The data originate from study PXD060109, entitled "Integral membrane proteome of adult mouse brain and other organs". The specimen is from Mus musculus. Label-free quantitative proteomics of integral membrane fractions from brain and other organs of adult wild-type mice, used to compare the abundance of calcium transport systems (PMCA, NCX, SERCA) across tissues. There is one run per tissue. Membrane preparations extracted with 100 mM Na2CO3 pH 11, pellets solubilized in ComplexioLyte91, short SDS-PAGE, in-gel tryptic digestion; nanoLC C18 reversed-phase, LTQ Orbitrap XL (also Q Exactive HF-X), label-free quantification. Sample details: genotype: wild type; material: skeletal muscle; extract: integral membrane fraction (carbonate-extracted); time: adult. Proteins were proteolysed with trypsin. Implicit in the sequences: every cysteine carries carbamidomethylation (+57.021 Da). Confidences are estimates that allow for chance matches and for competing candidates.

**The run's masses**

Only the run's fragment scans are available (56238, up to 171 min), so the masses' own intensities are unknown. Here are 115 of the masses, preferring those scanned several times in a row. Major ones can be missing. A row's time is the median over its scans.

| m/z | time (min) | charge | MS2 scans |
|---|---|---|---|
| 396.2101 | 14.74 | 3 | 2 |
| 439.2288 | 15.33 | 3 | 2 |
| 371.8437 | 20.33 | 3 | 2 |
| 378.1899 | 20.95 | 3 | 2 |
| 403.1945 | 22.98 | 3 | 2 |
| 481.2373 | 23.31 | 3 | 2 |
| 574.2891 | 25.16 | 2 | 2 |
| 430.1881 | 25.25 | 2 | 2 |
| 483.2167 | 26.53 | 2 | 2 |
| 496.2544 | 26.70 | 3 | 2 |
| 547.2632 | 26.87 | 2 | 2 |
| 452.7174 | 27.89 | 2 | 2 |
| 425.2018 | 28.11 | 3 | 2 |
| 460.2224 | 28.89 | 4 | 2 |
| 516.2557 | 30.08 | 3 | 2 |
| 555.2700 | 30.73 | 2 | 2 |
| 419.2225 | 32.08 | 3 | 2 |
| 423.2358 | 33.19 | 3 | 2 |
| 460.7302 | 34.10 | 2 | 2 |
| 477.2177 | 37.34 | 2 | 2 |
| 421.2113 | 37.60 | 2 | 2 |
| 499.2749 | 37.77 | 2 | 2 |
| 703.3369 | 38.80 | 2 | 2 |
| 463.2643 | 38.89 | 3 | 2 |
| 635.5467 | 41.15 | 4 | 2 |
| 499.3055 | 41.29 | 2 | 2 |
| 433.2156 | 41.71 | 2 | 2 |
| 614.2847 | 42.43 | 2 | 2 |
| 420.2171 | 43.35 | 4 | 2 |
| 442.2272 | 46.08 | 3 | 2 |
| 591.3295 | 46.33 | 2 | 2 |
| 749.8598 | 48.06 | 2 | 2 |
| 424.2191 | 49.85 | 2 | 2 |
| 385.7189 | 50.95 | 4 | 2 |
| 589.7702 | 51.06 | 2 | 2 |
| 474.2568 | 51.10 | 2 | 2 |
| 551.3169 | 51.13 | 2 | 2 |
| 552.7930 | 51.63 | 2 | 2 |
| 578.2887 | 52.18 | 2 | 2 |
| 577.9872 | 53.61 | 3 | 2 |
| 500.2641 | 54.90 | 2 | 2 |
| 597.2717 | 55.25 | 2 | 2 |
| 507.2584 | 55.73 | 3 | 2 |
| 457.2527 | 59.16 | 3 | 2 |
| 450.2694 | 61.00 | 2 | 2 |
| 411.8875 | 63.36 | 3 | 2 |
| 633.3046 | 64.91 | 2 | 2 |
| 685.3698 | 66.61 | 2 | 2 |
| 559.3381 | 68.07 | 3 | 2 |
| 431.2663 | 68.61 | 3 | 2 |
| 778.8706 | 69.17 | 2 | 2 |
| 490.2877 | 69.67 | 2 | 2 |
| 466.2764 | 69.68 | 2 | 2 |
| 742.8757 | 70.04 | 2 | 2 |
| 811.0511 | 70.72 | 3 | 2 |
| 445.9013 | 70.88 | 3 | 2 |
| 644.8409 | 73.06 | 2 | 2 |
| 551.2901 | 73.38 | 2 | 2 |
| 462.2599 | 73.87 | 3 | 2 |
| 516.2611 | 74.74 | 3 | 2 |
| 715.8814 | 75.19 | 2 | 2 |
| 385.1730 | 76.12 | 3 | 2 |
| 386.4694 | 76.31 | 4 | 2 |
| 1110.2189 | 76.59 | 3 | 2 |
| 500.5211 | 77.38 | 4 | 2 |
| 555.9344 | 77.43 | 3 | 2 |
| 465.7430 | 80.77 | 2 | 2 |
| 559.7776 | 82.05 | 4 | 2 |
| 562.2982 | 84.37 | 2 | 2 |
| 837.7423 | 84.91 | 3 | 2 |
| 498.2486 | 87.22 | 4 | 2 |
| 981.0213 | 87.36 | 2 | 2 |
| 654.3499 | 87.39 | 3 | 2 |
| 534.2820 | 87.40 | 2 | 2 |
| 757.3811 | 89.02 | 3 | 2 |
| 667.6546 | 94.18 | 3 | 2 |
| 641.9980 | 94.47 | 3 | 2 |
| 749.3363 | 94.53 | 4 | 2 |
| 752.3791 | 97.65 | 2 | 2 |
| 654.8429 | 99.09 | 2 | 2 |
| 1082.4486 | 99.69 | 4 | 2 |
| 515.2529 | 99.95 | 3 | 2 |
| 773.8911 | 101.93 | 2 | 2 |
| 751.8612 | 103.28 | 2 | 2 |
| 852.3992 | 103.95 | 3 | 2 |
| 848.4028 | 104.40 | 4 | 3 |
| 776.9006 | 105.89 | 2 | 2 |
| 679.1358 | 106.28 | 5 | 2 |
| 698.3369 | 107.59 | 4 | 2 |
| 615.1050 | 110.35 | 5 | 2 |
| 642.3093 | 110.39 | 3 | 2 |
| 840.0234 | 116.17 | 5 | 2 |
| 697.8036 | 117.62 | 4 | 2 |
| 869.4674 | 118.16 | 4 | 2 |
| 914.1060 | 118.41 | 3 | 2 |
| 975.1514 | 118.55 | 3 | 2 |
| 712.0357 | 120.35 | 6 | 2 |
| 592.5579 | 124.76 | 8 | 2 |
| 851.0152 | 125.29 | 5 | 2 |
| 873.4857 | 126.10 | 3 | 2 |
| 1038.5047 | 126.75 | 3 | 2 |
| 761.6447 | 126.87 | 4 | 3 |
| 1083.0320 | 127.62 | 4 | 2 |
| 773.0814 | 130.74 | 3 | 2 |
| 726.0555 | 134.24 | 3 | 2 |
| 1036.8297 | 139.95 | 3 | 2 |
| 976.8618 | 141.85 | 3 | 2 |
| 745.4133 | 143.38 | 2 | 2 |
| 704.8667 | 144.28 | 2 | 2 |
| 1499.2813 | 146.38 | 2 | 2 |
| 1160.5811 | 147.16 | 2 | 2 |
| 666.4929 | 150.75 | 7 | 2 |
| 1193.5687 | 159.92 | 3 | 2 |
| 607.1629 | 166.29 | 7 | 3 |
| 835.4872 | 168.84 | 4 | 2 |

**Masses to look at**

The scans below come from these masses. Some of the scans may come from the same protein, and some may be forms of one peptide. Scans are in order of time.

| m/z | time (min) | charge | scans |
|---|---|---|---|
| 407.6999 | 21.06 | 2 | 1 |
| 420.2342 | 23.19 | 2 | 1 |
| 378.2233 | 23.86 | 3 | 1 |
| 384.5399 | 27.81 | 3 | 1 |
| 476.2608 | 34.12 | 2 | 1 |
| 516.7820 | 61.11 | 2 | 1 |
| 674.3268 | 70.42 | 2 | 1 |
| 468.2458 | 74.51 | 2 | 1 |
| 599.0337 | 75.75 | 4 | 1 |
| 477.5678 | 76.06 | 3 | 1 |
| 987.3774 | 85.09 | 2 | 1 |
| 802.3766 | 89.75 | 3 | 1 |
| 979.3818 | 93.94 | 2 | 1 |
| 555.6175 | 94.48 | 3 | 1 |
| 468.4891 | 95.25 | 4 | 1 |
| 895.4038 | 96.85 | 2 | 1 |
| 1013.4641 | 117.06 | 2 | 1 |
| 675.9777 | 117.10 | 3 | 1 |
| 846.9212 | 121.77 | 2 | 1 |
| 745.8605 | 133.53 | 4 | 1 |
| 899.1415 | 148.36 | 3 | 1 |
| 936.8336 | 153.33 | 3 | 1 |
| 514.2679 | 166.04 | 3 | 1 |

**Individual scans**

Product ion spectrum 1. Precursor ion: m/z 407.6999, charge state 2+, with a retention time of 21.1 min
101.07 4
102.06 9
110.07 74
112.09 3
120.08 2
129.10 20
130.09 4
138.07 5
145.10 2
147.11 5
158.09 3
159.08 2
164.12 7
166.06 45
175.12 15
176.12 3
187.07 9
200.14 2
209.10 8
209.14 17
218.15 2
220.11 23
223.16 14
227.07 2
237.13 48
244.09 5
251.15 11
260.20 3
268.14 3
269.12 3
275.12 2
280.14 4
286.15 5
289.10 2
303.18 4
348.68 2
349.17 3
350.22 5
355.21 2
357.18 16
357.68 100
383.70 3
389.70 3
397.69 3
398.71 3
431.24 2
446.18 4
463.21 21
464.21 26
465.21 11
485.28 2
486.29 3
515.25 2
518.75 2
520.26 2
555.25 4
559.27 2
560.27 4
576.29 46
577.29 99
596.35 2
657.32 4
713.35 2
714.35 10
Peak annotations: -
Best hit: no peptide assigned

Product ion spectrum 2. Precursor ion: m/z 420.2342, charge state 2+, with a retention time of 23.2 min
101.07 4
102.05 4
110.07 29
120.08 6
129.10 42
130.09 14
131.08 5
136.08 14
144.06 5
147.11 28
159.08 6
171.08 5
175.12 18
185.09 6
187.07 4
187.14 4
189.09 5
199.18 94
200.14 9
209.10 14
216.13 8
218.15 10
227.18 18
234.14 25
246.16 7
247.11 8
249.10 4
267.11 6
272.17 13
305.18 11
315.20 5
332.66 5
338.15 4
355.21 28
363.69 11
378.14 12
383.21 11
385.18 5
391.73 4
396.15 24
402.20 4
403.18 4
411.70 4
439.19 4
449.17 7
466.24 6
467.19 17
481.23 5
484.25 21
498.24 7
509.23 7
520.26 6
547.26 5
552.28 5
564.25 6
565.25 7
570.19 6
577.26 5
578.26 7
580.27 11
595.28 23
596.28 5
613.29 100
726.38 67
Peak annotations:
y1 +K: 147.11
y2 +A: 218.15
y3 +H: 355.21
y4 +E: 484.25
y5 +E: 613.29
y6 +L: 726.38
y6(2+): 363.69
b2 +LL: 227.18
y1-H2O: 129.10
y1-NH3: 130.09
y2-H2O: 200.14
y4-H2O: 466.24
y5-H2O: 595.28
a2: 199.18
int HA: 209.10
int EH-H2O: 249.10
int EH: 267.11
int EHA: 338.15
int EEH-H2O: 378.14
int EEH: 396.15
int EEHA: 467.19
int LEEH: 509.23
Imm-E: 102.05
Imm-H: 110.07
Best hit: LLEEHAK
Match probability: 99%

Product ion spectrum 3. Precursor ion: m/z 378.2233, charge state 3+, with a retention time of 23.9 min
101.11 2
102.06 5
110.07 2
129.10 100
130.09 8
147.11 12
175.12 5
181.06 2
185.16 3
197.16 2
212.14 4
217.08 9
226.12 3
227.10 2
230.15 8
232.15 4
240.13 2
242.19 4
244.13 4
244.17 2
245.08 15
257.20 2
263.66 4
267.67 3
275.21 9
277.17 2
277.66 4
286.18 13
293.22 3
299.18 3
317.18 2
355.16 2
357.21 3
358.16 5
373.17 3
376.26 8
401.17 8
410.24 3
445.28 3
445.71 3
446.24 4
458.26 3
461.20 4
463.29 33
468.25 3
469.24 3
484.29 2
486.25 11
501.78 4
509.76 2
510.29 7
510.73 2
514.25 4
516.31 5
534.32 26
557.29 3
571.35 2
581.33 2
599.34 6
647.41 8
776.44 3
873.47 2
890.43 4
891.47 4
Peak annotations:
y1 +K: 147.11
y2 +K: 275.21
y3 +T: 376.26
y4 +S: 463.29
y4(2+): 232.15
y5 +A: 534.32
y5(2+): 267.67
y6 +L: 647.41
y7 +E: 776.44
y8 +D: 891.47
y8(2+): 446.24
y9(2+) +K: 510.29
b2 +LK: 242.19
b3 +D: 357.21
b4 +E: 486.25
b5 +L: 599.34
y1-H2O: 129.10
y1-NH3: 130.09
y2-H2O: 257.20
y4-H2O: 445.28
y5-H2O: 516.31
y8-H2O: 873.47
y9-NH3(2+): 501.78
b4-H2O: 468.25
b5-H2O: 581.33
a4: 458.26
int TK-H2O: 212.14
int DE-CO: 217.08
int TK: 230.15
int KD: 244.13
int DE: 245.08
int STK: 317.18
int KDE-H2O: 355.16
int DEL: 358.16
int KDE: 373.17
Imm-K: 101.11
Imm-E: 102.06
Best hit: LKDELASTKK
Match probability: 99%

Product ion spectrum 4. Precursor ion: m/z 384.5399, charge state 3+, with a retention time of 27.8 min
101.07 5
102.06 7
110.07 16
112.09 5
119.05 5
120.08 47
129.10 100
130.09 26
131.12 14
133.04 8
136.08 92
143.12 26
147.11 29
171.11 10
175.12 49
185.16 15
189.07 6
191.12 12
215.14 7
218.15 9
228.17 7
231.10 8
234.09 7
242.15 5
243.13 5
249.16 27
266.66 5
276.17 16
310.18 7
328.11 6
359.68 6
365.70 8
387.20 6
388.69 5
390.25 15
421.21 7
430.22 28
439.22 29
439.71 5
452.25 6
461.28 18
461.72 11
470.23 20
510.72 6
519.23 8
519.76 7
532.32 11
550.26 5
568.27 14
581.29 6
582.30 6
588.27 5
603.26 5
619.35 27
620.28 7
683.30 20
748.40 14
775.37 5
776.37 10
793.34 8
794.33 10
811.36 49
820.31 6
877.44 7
Peak annotations:
y1 +R: 175.12
y2 +T: 276.17
y3 +Y: 439.22
y4 +E: 568.27
y5 +D: 683.30
y6 +Q: 811.36
y7(2+) +K: 470.23
y8(2+) +V: 519.76
y3-H2O: 421.21
y4-H2O: 550.26
y6-H2O: 793.34
y6-NH3: 794.33
y7-NH3(2+): 461.72
b7-NH3(2+): 430.22
a2: 185.16
Imm-Q: 101.07
Imm-E: 102.06
Imm-R-NH3: 112.09
Imm-Y: 136.08
Best hit: IVKQDEYTR
Match probability: 90%
Apparently also in the isolation window: YIEESAASKR/3 at m/z 385.20, with y3 390.25, y4 461.28, y5 532.32, y6 619.35, y7 748.40, y8 877.44

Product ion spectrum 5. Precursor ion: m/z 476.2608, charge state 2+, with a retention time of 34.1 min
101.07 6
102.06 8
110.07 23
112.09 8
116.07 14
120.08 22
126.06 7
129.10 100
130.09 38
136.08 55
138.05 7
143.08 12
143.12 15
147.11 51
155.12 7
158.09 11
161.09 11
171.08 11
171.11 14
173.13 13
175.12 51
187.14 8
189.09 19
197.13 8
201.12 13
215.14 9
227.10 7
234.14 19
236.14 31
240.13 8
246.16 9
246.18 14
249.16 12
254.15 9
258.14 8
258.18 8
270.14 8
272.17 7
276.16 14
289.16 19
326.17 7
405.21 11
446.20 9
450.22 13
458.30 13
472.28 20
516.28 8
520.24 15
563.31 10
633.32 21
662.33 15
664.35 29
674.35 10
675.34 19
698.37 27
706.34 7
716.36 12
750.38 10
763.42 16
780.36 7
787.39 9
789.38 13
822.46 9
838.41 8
Peak annotations: -
Best hit: none found

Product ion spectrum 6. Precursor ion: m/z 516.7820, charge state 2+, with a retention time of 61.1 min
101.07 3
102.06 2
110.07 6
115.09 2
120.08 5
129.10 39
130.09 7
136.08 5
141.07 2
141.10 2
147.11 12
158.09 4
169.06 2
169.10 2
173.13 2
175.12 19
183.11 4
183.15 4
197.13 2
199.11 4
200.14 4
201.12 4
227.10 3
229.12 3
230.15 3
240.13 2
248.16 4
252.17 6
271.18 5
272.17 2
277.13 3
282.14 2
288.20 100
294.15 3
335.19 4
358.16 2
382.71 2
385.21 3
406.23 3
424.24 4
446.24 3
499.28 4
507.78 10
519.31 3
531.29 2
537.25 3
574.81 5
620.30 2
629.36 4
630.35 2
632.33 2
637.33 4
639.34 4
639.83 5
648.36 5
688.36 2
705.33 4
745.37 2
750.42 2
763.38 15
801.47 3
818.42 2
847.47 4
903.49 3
Peak annotations:
y1 +K: 147.11
y2 +T: 248.16
y3 +S: 335.19
y4 +A: 406.23
y5 +L: 519.31
y6 +E: 648.36
y7 +D: 763.38
y8(2+) +K: 446.24
b3 +(+27.99)-LKD: 385.21
y1-H2O: 129.10
y1-NH3: 130.09
y2-H2O: 230.15
y6-H2O: 630.35
y7-H2O: 745.37
b2-H2O: 252.17
precursor-H2O(2+): 507.78
int DEL: 358.16
Imm-E: 102.06
Best hit: (+27.99)-LKDELASTK
Match probability: 90%

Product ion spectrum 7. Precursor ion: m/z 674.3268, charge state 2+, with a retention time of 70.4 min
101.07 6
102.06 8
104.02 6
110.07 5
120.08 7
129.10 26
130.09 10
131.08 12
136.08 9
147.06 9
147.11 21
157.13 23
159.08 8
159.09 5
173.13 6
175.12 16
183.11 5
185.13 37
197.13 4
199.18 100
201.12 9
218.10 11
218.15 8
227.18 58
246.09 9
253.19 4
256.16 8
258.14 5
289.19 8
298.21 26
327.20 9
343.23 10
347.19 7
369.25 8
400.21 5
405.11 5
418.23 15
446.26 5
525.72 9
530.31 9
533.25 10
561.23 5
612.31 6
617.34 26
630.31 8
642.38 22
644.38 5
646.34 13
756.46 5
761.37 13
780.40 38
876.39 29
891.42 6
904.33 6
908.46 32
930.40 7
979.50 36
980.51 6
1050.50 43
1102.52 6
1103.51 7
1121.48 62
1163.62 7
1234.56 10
Peak annotations: -
Best hit: unknown
Part of the spectrum fits: ALIAAQYSGAQVR/2 at m/z 674.37, with y1 175.12, b2 185.13, b3 298.21, b4 369.25, y5 530.31, y6 617.34, y7 780.40, y8 908.46, y9 979.50, y11 1163.62

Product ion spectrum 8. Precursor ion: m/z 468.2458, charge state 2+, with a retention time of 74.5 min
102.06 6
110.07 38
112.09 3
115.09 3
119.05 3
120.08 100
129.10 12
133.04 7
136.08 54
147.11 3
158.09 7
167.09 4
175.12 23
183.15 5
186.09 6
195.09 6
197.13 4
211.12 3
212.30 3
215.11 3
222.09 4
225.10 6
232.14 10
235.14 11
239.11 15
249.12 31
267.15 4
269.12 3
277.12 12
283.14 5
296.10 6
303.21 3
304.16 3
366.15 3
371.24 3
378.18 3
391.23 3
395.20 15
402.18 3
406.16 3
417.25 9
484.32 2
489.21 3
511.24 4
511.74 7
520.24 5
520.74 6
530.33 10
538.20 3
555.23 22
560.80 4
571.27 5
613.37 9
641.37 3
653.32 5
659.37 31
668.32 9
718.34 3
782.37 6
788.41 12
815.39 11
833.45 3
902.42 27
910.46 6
Peak annotations:
y1 +R: 175.12
y2 +E: 304.16
y3 +I: 417.25
y5 +LE: 659.37
y6 +E: 788.41
b2 +FE: 277.12
y1-NH3: 158.09
y5-H2O: 641.37
a2: 249.12
Imm-E: 102.06
Imm-R-NH3: 112.09
Imm-F: 120.08
Best hit: FELEIER
Match probability: 45%
Also possible: FEIEIER, probability 45%; FEELIER, probability 10%
Apparently also in the isolation window: VYTHSFLCYGR/3 at m/z 468.22, with y2 232.14, y3 395.20, y4 555.23, y5 668.32, y6 815.39, y7 902.42

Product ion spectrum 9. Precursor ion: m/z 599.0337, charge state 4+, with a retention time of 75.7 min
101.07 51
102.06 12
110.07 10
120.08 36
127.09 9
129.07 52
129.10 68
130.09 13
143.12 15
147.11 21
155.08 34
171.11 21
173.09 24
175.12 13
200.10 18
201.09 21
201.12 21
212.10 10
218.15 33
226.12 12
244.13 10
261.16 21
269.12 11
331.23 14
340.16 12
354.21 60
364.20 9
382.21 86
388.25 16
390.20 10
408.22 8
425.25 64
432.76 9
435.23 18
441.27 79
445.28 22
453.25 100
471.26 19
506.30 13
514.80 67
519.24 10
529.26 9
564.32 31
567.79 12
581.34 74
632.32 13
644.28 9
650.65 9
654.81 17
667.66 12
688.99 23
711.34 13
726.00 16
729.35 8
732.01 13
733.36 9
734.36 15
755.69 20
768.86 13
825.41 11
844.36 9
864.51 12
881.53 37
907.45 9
Peak annotations:
y1 +K: 147.11
y2 +N: 261.16
y3 +E: 390.20
y4 +E: 519.24
y5 +L: 632.32
y7 +M(+15.99)K: 907.45
y11(2+): 654.81
y13(2+) +DI: 768.86
y14(2+) +L: 825.41
y17(3+) +GDK: 650.65
y18(3+) +D: 688.99
y19(3+) +E: 732.01
y20(3+) +A: 755.69
b2 +GA: 129.07
b3 +A: 200.10
y1-H2O: 129.10
y1-NH3: 130.09
y2-NH3: 244.13
a2: 101.07
Imm-E: 102.06
Best hit: GAAEDGDKLDIGNTEM(+15.99)KLEENK
Match probability: 99%

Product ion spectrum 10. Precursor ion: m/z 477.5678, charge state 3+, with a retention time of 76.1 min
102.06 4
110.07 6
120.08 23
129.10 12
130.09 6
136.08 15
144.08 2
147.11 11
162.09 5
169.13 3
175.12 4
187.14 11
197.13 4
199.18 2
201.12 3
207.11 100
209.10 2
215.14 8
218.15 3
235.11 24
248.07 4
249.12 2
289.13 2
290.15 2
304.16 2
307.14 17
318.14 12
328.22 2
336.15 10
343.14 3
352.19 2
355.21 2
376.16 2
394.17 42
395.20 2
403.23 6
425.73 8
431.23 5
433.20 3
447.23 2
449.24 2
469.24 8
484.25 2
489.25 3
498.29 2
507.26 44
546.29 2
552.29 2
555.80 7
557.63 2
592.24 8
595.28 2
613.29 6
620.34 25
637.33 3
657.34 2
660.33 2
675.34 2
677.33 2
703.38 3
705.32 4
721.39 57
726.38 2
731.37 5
Peak annotations:
y1 +K: 147.11
y2 +A: 218.15
y3 +H: 355.21
y4 +E: 484.25
y5 +E: 613.29
y6 +L: 726.38
y8(2+) +RL: 498.29
y9(2+) +D: 555.80
y10(2+) +Y: 637.33
b4: 592.24
b5 +L: 705.32
y1-H2O: 129.10
y1-NH3: 130.09
y2-NH3: 201.12
y5-H2O: 595.28
Imm-E: 102.06
Imm-H: 110.07
Imm-Y: 136.08
Best hit: (+27.99)-EYDRLLEEHAK
Match probability: 35%
Also possible: anything else, probability 65%

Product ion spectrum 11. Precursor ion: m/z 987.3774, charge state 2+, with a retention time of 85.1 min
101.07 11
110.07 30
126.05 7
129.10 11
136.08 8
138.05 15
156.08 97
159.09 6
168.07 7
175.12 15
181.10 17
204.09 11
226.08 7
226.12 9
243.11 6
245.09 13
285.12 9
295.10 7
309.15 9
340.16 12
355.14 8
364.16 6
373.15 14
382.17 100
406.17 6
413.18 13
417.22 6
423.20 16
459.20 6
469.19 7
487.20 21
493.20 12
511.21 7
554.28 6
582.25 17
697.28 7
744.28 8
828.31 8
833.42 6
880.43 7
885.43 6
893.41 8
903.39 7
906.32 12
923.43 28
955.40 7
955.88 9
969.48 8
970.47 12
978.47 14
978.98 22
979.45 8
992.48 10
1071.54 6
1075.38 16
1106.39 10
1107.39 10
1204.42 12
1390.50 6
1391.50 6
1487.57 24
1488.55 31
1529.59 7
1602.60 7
Peak annotations:
y1 +H: 156.08
y2 +E: 285.12
y3 +P: 382.17
y4 +E: 511.21
y5 +A: 582.25
y6 +D: 697.28
y7 +M: 828.31
y9 +SC: 1075.38
y10 +E: 1204.42
y11 +W: 1390.50
y12 +P: 1487.57
y12(2+): 744.28
b2 +M(+15.99)P: 245.09
b3 +Q: 373.15
b4 +N: 487.20
y3-H2O: 364.16
y4-H2O: 493.20
b2-CH4SO: 181.10
b3-CH4SO: 309.15
b3-H2O: 355.14
b4-CH4SO: 423.20
b4-H2O: 469.19
int PQ: 226.12
int QN: 243.11
int PQN: 340.16
int PWE: 413.18
Imm-Q: 101.07
Imm-H: 110.07
Imm-W: 159.09
y11 M+1: 1391.50
Best hit: M(+15.99)PQNPWESCMDAEPEH
Match probability: 99%

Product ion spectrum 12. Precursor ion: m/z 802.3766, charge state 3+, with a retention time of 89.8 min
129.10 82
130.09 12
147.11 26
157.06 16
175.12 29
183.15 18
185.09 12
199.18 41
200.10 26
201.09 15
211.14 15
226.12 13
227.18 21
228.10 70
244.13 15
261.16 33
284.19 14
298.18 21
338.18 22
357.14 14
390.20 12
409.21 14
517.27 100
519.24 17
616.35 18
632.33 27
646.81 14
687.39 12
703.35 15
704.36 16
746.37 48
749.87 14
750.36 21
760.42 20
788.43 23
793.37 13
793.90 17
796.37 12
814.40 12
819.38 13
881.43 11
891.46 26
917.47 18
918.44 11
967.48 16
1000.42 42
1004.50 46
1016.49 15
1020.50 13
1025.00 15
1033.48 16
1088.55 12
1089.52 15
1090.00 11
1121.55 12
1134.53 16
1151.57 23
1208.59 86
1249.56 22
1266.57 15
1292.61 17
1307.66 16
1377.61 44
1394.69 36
Relative to scan 9, the neutral mass is about 12.00 Da heavier. Recurring here: that scan's y1, y2, y3, y4 and y5.
Peak annotations:
y1 +K: 147.11
y2 +N: 261.16
y3 +E: 390.20
y4 +E: 519.24
y5 +L: 632.33
y6 +K: 760.42
y7 +M: 891.46
y8 +E: 1020.50
y9 +T: 1121.55
y11 +GN: 1292.61
y11(2+): 646.81
y12(2+) +I: 703.35
y17(2+): 967.48
y18(2+) +D: 1025.00
y19(2+) +E: 1089.52
y20(3+) +A: 750.36
b2 +(+27.99)-GA: 157.06
b3 +A: 228.10
b4 +E: 357.14
b10: 1000.42
y1-H2O: 129.10
y1-NH3: 130.09
y2-NH3: 244.13
y18-NH3(2+): 1016.49
b13-H2O: 1266.57
a3: 200.10
precursor-H2O(3+): 796.37
Best hit: (+27.99)-GAAEDGDKLDIGNTEMKLEENK
Match probability: 85%
Also possible: anything else, probability 15%

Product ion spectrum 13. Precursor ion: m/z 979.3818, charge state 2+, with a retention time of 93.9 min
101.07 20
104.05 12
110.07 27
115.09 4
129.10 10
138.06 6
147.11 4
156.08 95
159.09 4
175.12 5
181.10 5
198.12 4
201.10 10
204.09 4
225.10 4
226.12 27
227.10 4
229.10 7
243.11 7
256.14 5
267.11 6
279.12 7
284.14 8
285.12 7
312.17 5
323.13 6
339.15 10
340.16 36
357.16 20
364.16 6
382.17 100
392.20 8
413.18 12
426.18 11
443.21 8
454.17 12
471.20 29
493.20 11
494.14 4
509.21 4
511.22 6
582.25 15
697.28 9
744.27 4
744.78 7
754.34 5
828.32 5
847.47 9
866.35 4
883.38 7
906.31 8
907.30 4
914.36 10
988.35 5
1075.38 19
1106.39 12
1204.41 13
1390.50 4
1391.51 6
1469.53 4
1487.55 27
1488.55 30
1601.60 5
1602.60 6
Relative to scan 11, this peptide measures about 15.99 Da lighter. The peaks in common include that scan's y5, y6, y7, y9, y10, y11, y12 and y12(2+). Shifted by that mass: scan 11's b2 to 229.10, b3 to 357.16, b4 to 471.20.
Peak annotations:
y1 +H: 156.08
y2 +E: 285.12
y3 +P: 382.17
y4 +E: 511.22
y5 +A: 582.25
y6 +D: 697.28
y7 +M: 828.32
y8 +C: 988.35
y9 +S: 1075.38
y10 +E: 1204.41
y11 +W: 1390.50
y12 +P: 1487.55
y12(2+): 744.27
y13 +N: 1601.60
b2 +MP: 229.10
b3 +Q: 357.16
b4 +N: 471.20
b6 +PW: 754.34
b7 +E: 883.38
y2-H2O: 267.11
y3-H2O: 364.16
y4-H2O: 493.20
y12-H2O: 1469.53
b3-H2O: 339.15
b4-NH3: 454.17
b7-NH3: 866.35
a2: 201.10
a4: 443.21
int PQ-CO: 198.12
int PQ: 226.12
int EP: 227.10
int QN: 243.11
int PW-CO: 256.14
int PW: 284.14
int PQN: 340.16
int PWE: 413.18
int SCMD: 494.14
Imm-Q: 101.07
Imm-M: 104.05
Imm-H: 110.07
Imm-W: 159.09
y12(2+) M+1: 744.78
y11 M+1: 1391.51
y12 M+1: 1488.55
y13 M+1: 1602.60
Best hit: MPQNPWESCMDAEPEH
Match probability: 99%

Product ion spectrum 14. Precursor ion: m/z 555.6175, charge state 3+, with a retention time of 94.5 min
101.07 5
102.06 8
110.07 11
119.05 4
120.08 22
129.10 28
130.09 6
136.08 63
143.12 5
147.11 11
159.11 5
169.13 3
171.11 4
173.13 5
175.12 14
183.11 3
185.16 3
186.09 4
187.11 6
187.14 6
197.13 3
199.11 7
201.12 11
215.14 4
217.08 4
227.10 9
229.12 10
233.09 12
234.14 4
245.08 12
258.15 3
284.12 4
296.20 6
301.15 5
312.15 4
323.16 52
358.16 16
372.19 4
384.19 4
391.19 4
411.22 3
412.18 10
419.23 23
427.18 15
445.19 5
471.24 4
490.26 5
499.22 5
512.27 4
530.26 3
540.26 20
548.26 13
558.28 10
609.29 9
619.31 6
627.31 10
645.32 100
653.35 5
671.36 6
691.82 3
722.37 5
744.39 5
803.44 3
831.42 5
Peak annotations:
y1 +K: 147.11
y2 +S: 234.14
y4 +GQ: 419.23
y5 +E: 548.26
y6 +P: 645.32
y6(2+): 323.16
y7 +V: 744.39
y8 +S: 831.42
b2 +ID: 229.12
b3 +E: 358.16
b4 +L: 471.24
b5 +S: 558.28
b6 +L: 671.36
y1-H2O: 129.10
y1-NH3: 130.09
y5-H2O: 530.26
y6-H2O: 627.31
b5-H2O: 540.26
b6-H2O: 653.35
a2: 201.12
int SV-CO: 159.11
int VP-CO: 169.13
int GQ: 186.09
int SV: 187.11
int VP: 197.13
int PE-CO: 199.11
int DE-CO: 217.08
int PE: 227.10
int DE: 245.08
int PEG: 284.12
int PEGQ: 412.18
int DELS: 445.19
int PEGQS: 499.22
Imm-Q: 101.07
Imm-E: 102.06
Imm-Y: 136.08
Best hit: IDELSLYSVPEGQSK
Match probability: 99%

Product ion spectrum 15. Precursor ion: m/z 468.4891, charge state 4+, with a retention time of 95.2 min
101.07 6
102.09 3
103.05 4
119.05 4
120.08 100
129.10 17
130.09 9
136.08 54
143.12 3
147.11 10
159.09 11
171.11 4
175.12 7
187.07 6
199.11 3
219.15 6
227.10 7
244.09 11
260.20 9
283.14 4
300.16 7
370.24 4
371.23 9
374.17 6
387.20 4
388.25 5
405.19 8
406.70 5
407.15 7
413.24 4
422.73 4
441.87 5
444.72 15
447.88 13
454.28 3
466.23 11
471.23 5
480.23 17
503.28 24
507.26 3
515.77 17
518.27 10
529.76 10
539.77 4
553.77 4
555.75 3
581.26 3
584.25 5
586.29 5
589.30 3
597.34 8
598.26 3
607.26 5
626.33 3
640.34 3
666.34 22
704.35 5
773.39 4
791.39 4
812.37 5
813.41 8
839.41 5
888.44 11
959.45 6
Peak annotations:
y1 +K: 147.11
y2 +L: 260.20
y3 +Q: 388.25
y4 +D: 503.28
y5 +Y: 666.34
y6 +F: 813.41
b2 +AD: 187.07
b5 +KRD: 586.29
b7(2+) +PE: 406.70
b8 +F: 959.45
b8(2+): 480.23
b9(2+) +V: 529.76
y1-H2O: 129.10
y1-NH3: 130.09
y3-H2O: 370.24
y3-NH3: 371.23
b8-H2O(2+): 471.23
int PE-CO: 199.11
int PE: 227.10
int DQ: 244.09
int PEF: 374.17
int YDQ: 407.15
Imm-Q: 101.07
Imm-F: 120.08
Imm-Y: 136.08
Best hit: ADKRDPEFVFYDQLK
Match probability: 99%

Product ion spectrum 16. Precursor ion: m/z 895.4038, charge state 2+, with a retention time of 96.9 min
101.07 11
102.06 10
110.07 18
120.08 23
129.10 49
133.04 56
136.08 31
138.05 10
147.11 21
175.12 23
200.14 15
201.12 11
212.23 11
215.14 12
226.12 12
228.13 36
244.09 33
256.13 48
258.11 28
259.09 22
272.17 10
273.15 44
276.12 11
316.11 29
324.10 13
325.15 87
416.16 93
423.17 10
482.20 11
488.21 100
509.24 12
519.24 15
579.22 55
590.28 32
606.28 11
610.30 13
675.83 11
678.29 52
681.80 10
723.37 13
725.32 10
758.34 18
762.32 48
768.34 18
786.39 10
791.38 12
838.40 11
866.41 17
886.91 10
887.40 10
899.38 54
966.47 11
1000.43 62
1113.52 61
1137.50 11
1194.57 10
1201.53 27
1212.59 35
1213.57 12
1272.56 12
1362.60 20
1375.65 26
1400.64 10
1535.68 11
Peak annotations: -
Best hit: no reliable match

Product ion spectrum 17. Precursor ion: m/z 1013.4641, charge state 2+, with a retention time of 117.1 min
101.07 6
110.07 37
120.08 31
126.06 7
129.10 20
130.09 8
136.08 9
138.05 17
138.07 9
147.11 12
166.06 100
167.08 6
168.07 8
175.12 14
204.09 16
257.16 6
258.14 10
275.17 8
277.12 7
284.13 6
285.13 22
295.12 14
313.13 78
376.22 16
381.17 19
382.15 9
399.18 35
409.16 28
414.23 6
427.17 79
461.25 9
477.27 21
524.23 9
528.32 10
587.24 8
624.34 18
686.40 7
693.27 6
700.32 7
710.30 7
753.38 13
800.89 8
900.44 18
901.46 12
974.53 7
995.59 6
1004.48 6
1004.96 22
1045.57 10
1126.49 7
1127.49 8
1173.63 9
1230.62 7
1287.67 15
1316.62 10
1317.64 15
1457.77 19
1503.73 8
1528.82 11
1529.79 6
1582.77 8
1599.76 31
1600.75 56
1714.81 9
Peak annotations:
y1 +K: 147.11
y2 +Q: 275.17
y3 +T: 376.22
y4 +T: 477.27
y5 +F: 624.34
y6 +E: 753.38
y7 +F: 900.44
y11: 1316.62
y14 +PGE: 1599.76
b1 +(+27.99)-H: 166.06
b2 +F: 313.13
b3 +N: 427.17
b4 +P: 524.23
b6 +GE: 710.30
b10: 1126.49
y1-H2O: 129.10
y1-NH3: 130.09
y2-H2O: 257.16
y2-NH3: 258.14
b2-H2O: 295.12
b3-H2O: 409.16
b6-NH3: 693.27
a1: 138.07
a2: 285.13
a3: 399.18
precursor-H2O(2+): 1004.48
precursor-NH3(2+): 1004.96
int FE: 277.12
int PGE: 284.13
Imm-Q: 101.07
Imm-H: 110.07
Imm-F: 120.08
b10 M+1: 1127.49
y14 M+1: 1600.75
Best hit: (+27.99)-HFNPGESSEIFEFTTQK
Match probability: 90%

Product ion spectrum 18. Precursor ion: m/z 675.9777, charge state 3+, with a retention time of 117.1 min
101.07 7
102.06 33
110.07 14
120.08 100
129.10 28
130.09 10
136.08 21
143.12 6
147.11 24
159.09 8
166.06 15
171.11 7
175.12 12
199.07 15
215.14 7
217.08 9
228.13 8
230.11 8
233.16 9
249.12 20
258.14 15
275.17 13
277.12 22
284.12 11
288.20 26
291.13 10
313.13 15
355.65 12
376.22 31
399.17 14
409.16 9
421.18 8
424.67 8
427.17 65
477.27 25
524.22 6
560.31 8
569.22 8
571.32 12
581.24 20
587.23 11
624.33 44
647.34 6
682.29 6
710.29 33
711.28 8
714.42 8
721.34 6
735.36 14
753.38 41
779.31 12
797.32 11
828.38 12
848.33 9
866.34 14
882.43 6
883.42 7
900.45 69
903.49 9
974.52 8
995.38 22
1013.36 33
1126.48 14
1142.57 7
Same neutral mass as scan 17, in a different charge state and at about the same time. Recurring here: scan 17's b10, y1, y2, y3, y4, y5, y6 and y7.
Peak annotations:
y1 +K: 147.11
y2 +Q: 275.17
y3 +T: 376.22
y4 +T: 477.27
y5 +F: 624.33
y6 +E: 753.38
y7 +F: 900.45
y9 +EI: 1142.57
b1 +(+27.99)-H: 166.06
b2 +F: 313.13
b3 +N: 427.17
b4 +P: 524.22
b5 +G: 581.24
b5(2+): 291.13
b6 +E: 710.29
b6(2+): 355.65
b7 +S: 797.32
b10 +SEI: 1126.48
y1-H2O: 129.10
y1-NH3: 130.09
y2-NH3: 258.14
y6-H2O: 735.36
y7-H2O: 882.43
y7-NH3: 883.42
b3-H2O: 409.16
b7-H2O: 779.31
b8-H2O: 866.34
b9-H2O: 995.38
a3: 399.17
a6: 682.29
int ES-H2O: 199.07
int ES: 217.08
int TQ: 230.11
int FT: 249.12
int FE: 277.12
int PGE: 284.12
int PGESSE: 587.23
Imm-Q: 101.07
Imm-E: 102.06
Imm-H: 110.07
Imm-F: 120.08
Best hit: (+27.99)-HFNPGESSEIFEFTTQK
Match probability: 85%
Also possible: anything else, probability 15%

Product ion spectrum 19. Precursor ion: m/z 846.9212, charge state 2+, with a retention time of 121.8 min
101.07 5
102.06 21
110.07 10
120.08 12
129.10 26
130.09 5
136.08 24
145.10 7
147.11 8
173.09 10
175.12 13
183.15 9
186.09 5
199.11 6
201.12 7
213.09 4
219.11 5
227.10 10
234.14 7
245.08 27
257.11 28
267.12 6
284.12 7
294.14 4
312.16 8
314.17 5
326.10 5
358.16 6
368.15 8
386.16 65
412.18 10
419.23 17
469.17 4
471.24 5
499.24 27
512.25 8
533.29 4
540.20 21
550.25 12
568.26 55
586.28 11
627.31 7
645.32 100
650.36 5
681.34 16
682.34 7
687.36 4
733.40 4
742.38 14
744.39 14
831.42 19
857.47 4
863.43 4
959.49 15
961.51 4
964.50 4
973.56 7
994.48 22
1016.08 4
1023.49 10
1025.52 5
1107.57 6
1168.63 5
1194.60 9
Compared with scan 14, this peptide measures about 28.00 Da heavier. The peaks in common include scan 14's y1, y2, y4, y6, y7 and y8. Shifted by that mass: that scan's b2 to 257.11, b3 to 386.16, b4 to 499.24, b5 to 586.28.
Peak annotations:
y1 +K: 147.11
y2 +S: 234.14
y4 +GQ: 419.23
y6 +PE: 645.32
y7 +V: 744.39
y8 +S: 831.42
y9 +Y: 994.48
y10 +L: 1107.57
y11 +S: 1194.60
b2 +(+27.99)-ID: 257.11
b3 +E: 386.16
b4 +L: 499.24
b5 +S: 586.28
y1-H2O: 129.10
y1-NH3: 130.09
y6-H2O: 627.31
b3-H2O: 368.15
b5-H2O: 568.26
b6-H2O: 681.34
a3: 358.16
a4: 471.24
int GQ: 186.09
int PE-CO: 199.11
int LS: 201.12
int PE: 227.10
int DE: 245.08
int PEG: 284.12
int PEGQ: 412.18
Imm-Q: 101.07
Imm-E: 102.06
Imm-Y: 136.08
Best hit: (+27.99)-IDELSLYSVPEGQSK
Match probability: 85%
Also possible: anything else, probability 15%

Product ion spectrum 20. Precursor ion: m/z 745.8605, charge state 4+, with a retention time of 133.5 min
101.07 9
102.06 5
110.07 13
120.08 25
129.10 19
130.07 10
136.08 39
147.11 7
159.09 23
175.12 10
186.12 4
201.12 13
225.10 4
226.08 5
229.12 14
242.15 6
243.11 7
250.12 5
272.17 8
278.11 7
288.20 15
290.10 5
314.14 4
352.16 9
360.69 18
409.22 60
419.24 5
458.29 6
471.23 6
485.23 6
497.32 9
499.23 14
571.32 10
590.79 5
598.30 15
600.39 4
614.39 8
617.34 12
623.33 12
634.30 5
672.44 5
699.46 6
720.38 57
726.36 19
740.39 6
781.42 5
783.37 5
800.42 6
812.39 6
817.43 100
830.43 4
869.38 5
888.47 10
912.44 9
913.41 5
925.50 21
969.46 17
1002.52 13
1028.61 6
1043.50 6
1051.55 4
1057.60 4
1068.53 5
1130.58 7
Peak annotations:
y1 +R: 175.12
y2 +P: 272.17
y3 +F: 419.24
y5 +GF: 623.33
y6 +P: 720.38
y6(2+): 360.69
y7 +P: 817.43
y7(2+): 409.22
y8 +A: 888.47
y9 +N: 1002.52
y10 +Q: 1130.58
b3 +VDH: 352.16
b4 +F: 499.23
b4(2+): 250.12
b5 +V: 598.30
b6 +Q: 726.36
b7 +W: 912.44
b8 +G: 969.46
b8(2+): 485.23
b9 +V: 1068.53
b14(2+): 869.38
y7-NH3: 800.42
a4: 471.23
int LQ: 242.15
int QN: 243.11
int NY: 278.11
Imm-Q: 101.07
Imm-H: 110.07
Imm-F: 120.08
Imm-Y: 136.08
Imm-W: 159.09
Best hit: VDHFVQWGVDNYNYLQNAPPGFFPR
Match probability: 99%

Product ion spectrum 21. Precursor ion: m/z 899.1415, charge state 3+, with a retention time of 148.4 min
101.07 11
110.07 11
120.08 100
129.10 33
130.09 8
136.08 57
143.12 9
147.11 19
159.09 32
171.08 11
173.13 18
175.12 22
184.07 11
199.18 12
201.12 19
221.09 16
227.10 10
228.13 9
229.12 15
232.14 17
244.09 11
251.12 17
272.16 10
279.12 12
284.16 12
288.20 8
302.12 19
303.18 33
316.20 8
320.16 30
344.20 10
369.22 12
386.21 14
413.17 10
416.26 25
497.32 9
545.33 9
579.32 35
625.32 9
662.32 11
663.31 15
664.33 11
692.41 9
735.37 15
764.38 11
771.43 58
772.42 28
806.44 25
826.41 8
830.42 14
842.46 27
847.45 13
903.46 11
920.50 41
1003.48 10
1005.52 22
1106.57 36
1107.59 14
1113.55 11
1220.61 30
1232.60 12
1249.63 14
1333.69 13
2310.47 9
Peak annotations:
y1 +R: 175.12
y2 +G: 232.14
y3 +A: 303.18
y4 +I: 416.26
y5 +Y: 579.32
y6 +L: 692.41
y7 +N: 806.44
y8 +N: 920.50
y9 +W: 1106.57
y10 +N: 1220.61
y11 +L: 1333.69
b2 +YG: 221.09
b3 +V: 320.16
b12: 1249.63
y8-NH3: 903.46
int GTL: 272.16
Imm-Y: 136.08
Imm-W: 159.09
Best hit: YGVISTGTLIEDLLNWNNLYIAGR
Match probability: 99%

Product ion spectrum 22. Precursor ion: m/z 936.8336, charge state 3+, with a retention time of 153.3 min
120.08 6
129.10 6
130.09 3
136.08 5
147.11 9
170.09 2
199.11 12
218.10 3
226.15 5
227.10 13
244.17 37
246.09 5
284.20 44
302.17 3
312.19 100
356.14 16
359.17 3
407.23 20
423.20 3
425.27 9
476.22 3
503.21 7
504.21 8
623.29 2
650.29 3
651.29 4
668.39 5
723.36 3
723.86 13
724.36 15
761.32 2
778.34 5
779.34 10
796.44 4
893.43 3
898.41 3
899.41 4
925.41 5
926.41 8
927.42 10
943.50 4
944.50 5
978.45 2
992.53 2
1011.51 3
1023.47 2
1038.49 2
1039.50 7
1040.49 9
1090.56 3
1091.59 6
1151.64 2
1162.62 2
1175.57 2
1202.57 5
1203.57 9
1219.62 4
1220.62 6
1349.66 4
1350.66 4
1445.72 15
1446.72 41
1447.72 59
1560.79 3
Peak annotations: -
Best hit: not identified

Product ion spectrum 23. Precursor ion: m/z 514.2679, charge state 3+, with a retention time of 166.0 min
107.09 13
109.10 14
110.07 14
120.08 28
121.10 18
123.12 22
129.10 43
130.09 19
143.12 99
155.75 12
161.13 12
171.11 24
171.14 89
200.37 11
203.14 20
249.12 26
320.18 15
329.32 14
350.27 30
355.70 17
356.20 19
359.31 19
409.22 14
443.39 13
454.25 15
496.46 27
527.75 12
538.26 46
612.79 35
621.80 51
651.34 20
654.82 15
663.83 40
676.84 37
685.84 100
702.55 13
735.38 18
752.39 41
Peak annotations: -
Best hit: no reliable match

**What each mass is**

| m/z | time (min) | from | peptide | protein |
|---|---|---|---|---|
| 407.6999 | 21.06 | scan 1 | no label | - |
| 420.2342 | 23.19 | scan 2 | LLEEHAK | Bcap31 |
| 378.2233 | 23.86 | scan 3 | LKDELASTKK | Bcap31 |
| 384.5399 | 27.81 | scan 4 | IVKQDEYTR | - |
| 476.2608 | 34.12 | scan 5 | no label | - |
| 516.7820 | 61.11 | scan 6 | (+27.99)-LKDELASTK | Bcap31 |
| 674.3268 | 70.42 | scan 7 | no label | - |
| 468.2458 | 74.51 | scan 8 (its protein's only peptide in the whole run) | FELEIER (I or L uncertain) | Traf3 (rests on one peptide) |
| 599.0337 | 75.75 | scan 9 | GAAEDGDKLDIGNTEM(+15.99)KLEENK | Bcap31 |
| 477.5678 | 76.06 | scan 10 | (+27.99)-EYDRLLEEHAK (only a guess) | Bcap31, if the peptide is right |
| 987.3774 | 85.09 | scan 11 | M(+15.99)PQNPWESCMDAEPEH | Cacng1 |
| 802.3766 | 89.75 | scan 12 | (+27.99)-GAAEDGDKLDIGNTEMKLEENK | Bcap31 |
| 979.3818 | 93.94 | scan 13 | MPQNPWESCMDAEPEH | Cacng1 |
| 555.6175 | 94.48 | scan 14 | IDELSLYSVPEGQSK | Apoo |
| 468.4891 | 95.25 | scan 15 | ADKRDPEFVFYDQLK | Ncln |
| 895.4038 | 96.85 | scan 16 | no label | - |
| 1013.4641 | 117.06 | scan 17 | (+27.99)-HFNPGESSEIFEFTTQK | Cacng1 |
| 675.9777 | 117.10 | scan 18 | (+27.99)-HFNPGESSEIFEFTTQK | Cacng1 |
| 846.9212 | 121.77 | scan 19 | (+27.99)-IDELSLYSVPEGQSK | Apoo |
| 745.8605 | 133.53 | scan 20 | VDHFVQWGVDNYNYLQNAPPGFFPR | Apoo |
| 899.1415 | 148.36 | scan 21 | YGVISTGTLIEDLLNWNNLYIAGR | Tamm41 |
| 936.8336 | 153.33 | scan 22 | no label | - |
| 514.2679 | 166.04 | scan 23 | no label | - |

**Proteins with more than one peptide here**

- Scans 2, 3, 6, 9 and 12: 4 peptides of B-cell receptor-associated protein 31 (Bcap31, Q61335). These scans cover residues 160-181, 190-199 and 225-231 of its 245 residues. Scan 10 may belong here too.
- Scans 11, 13, 17 and 18: 2 peptides of Voltage-dependent calcium channel gamma-1 subunit (Cacng1, O70578). These scans cover residues 86-102 and 208-223 of its 223 residues.
- Scans 14, 19 and 20: 2 peptides of MICOS complex subunit Mic26 (Apoo, Q9DCZ4). These scans cover residues 37-51 and 89-113 of its 198 residues.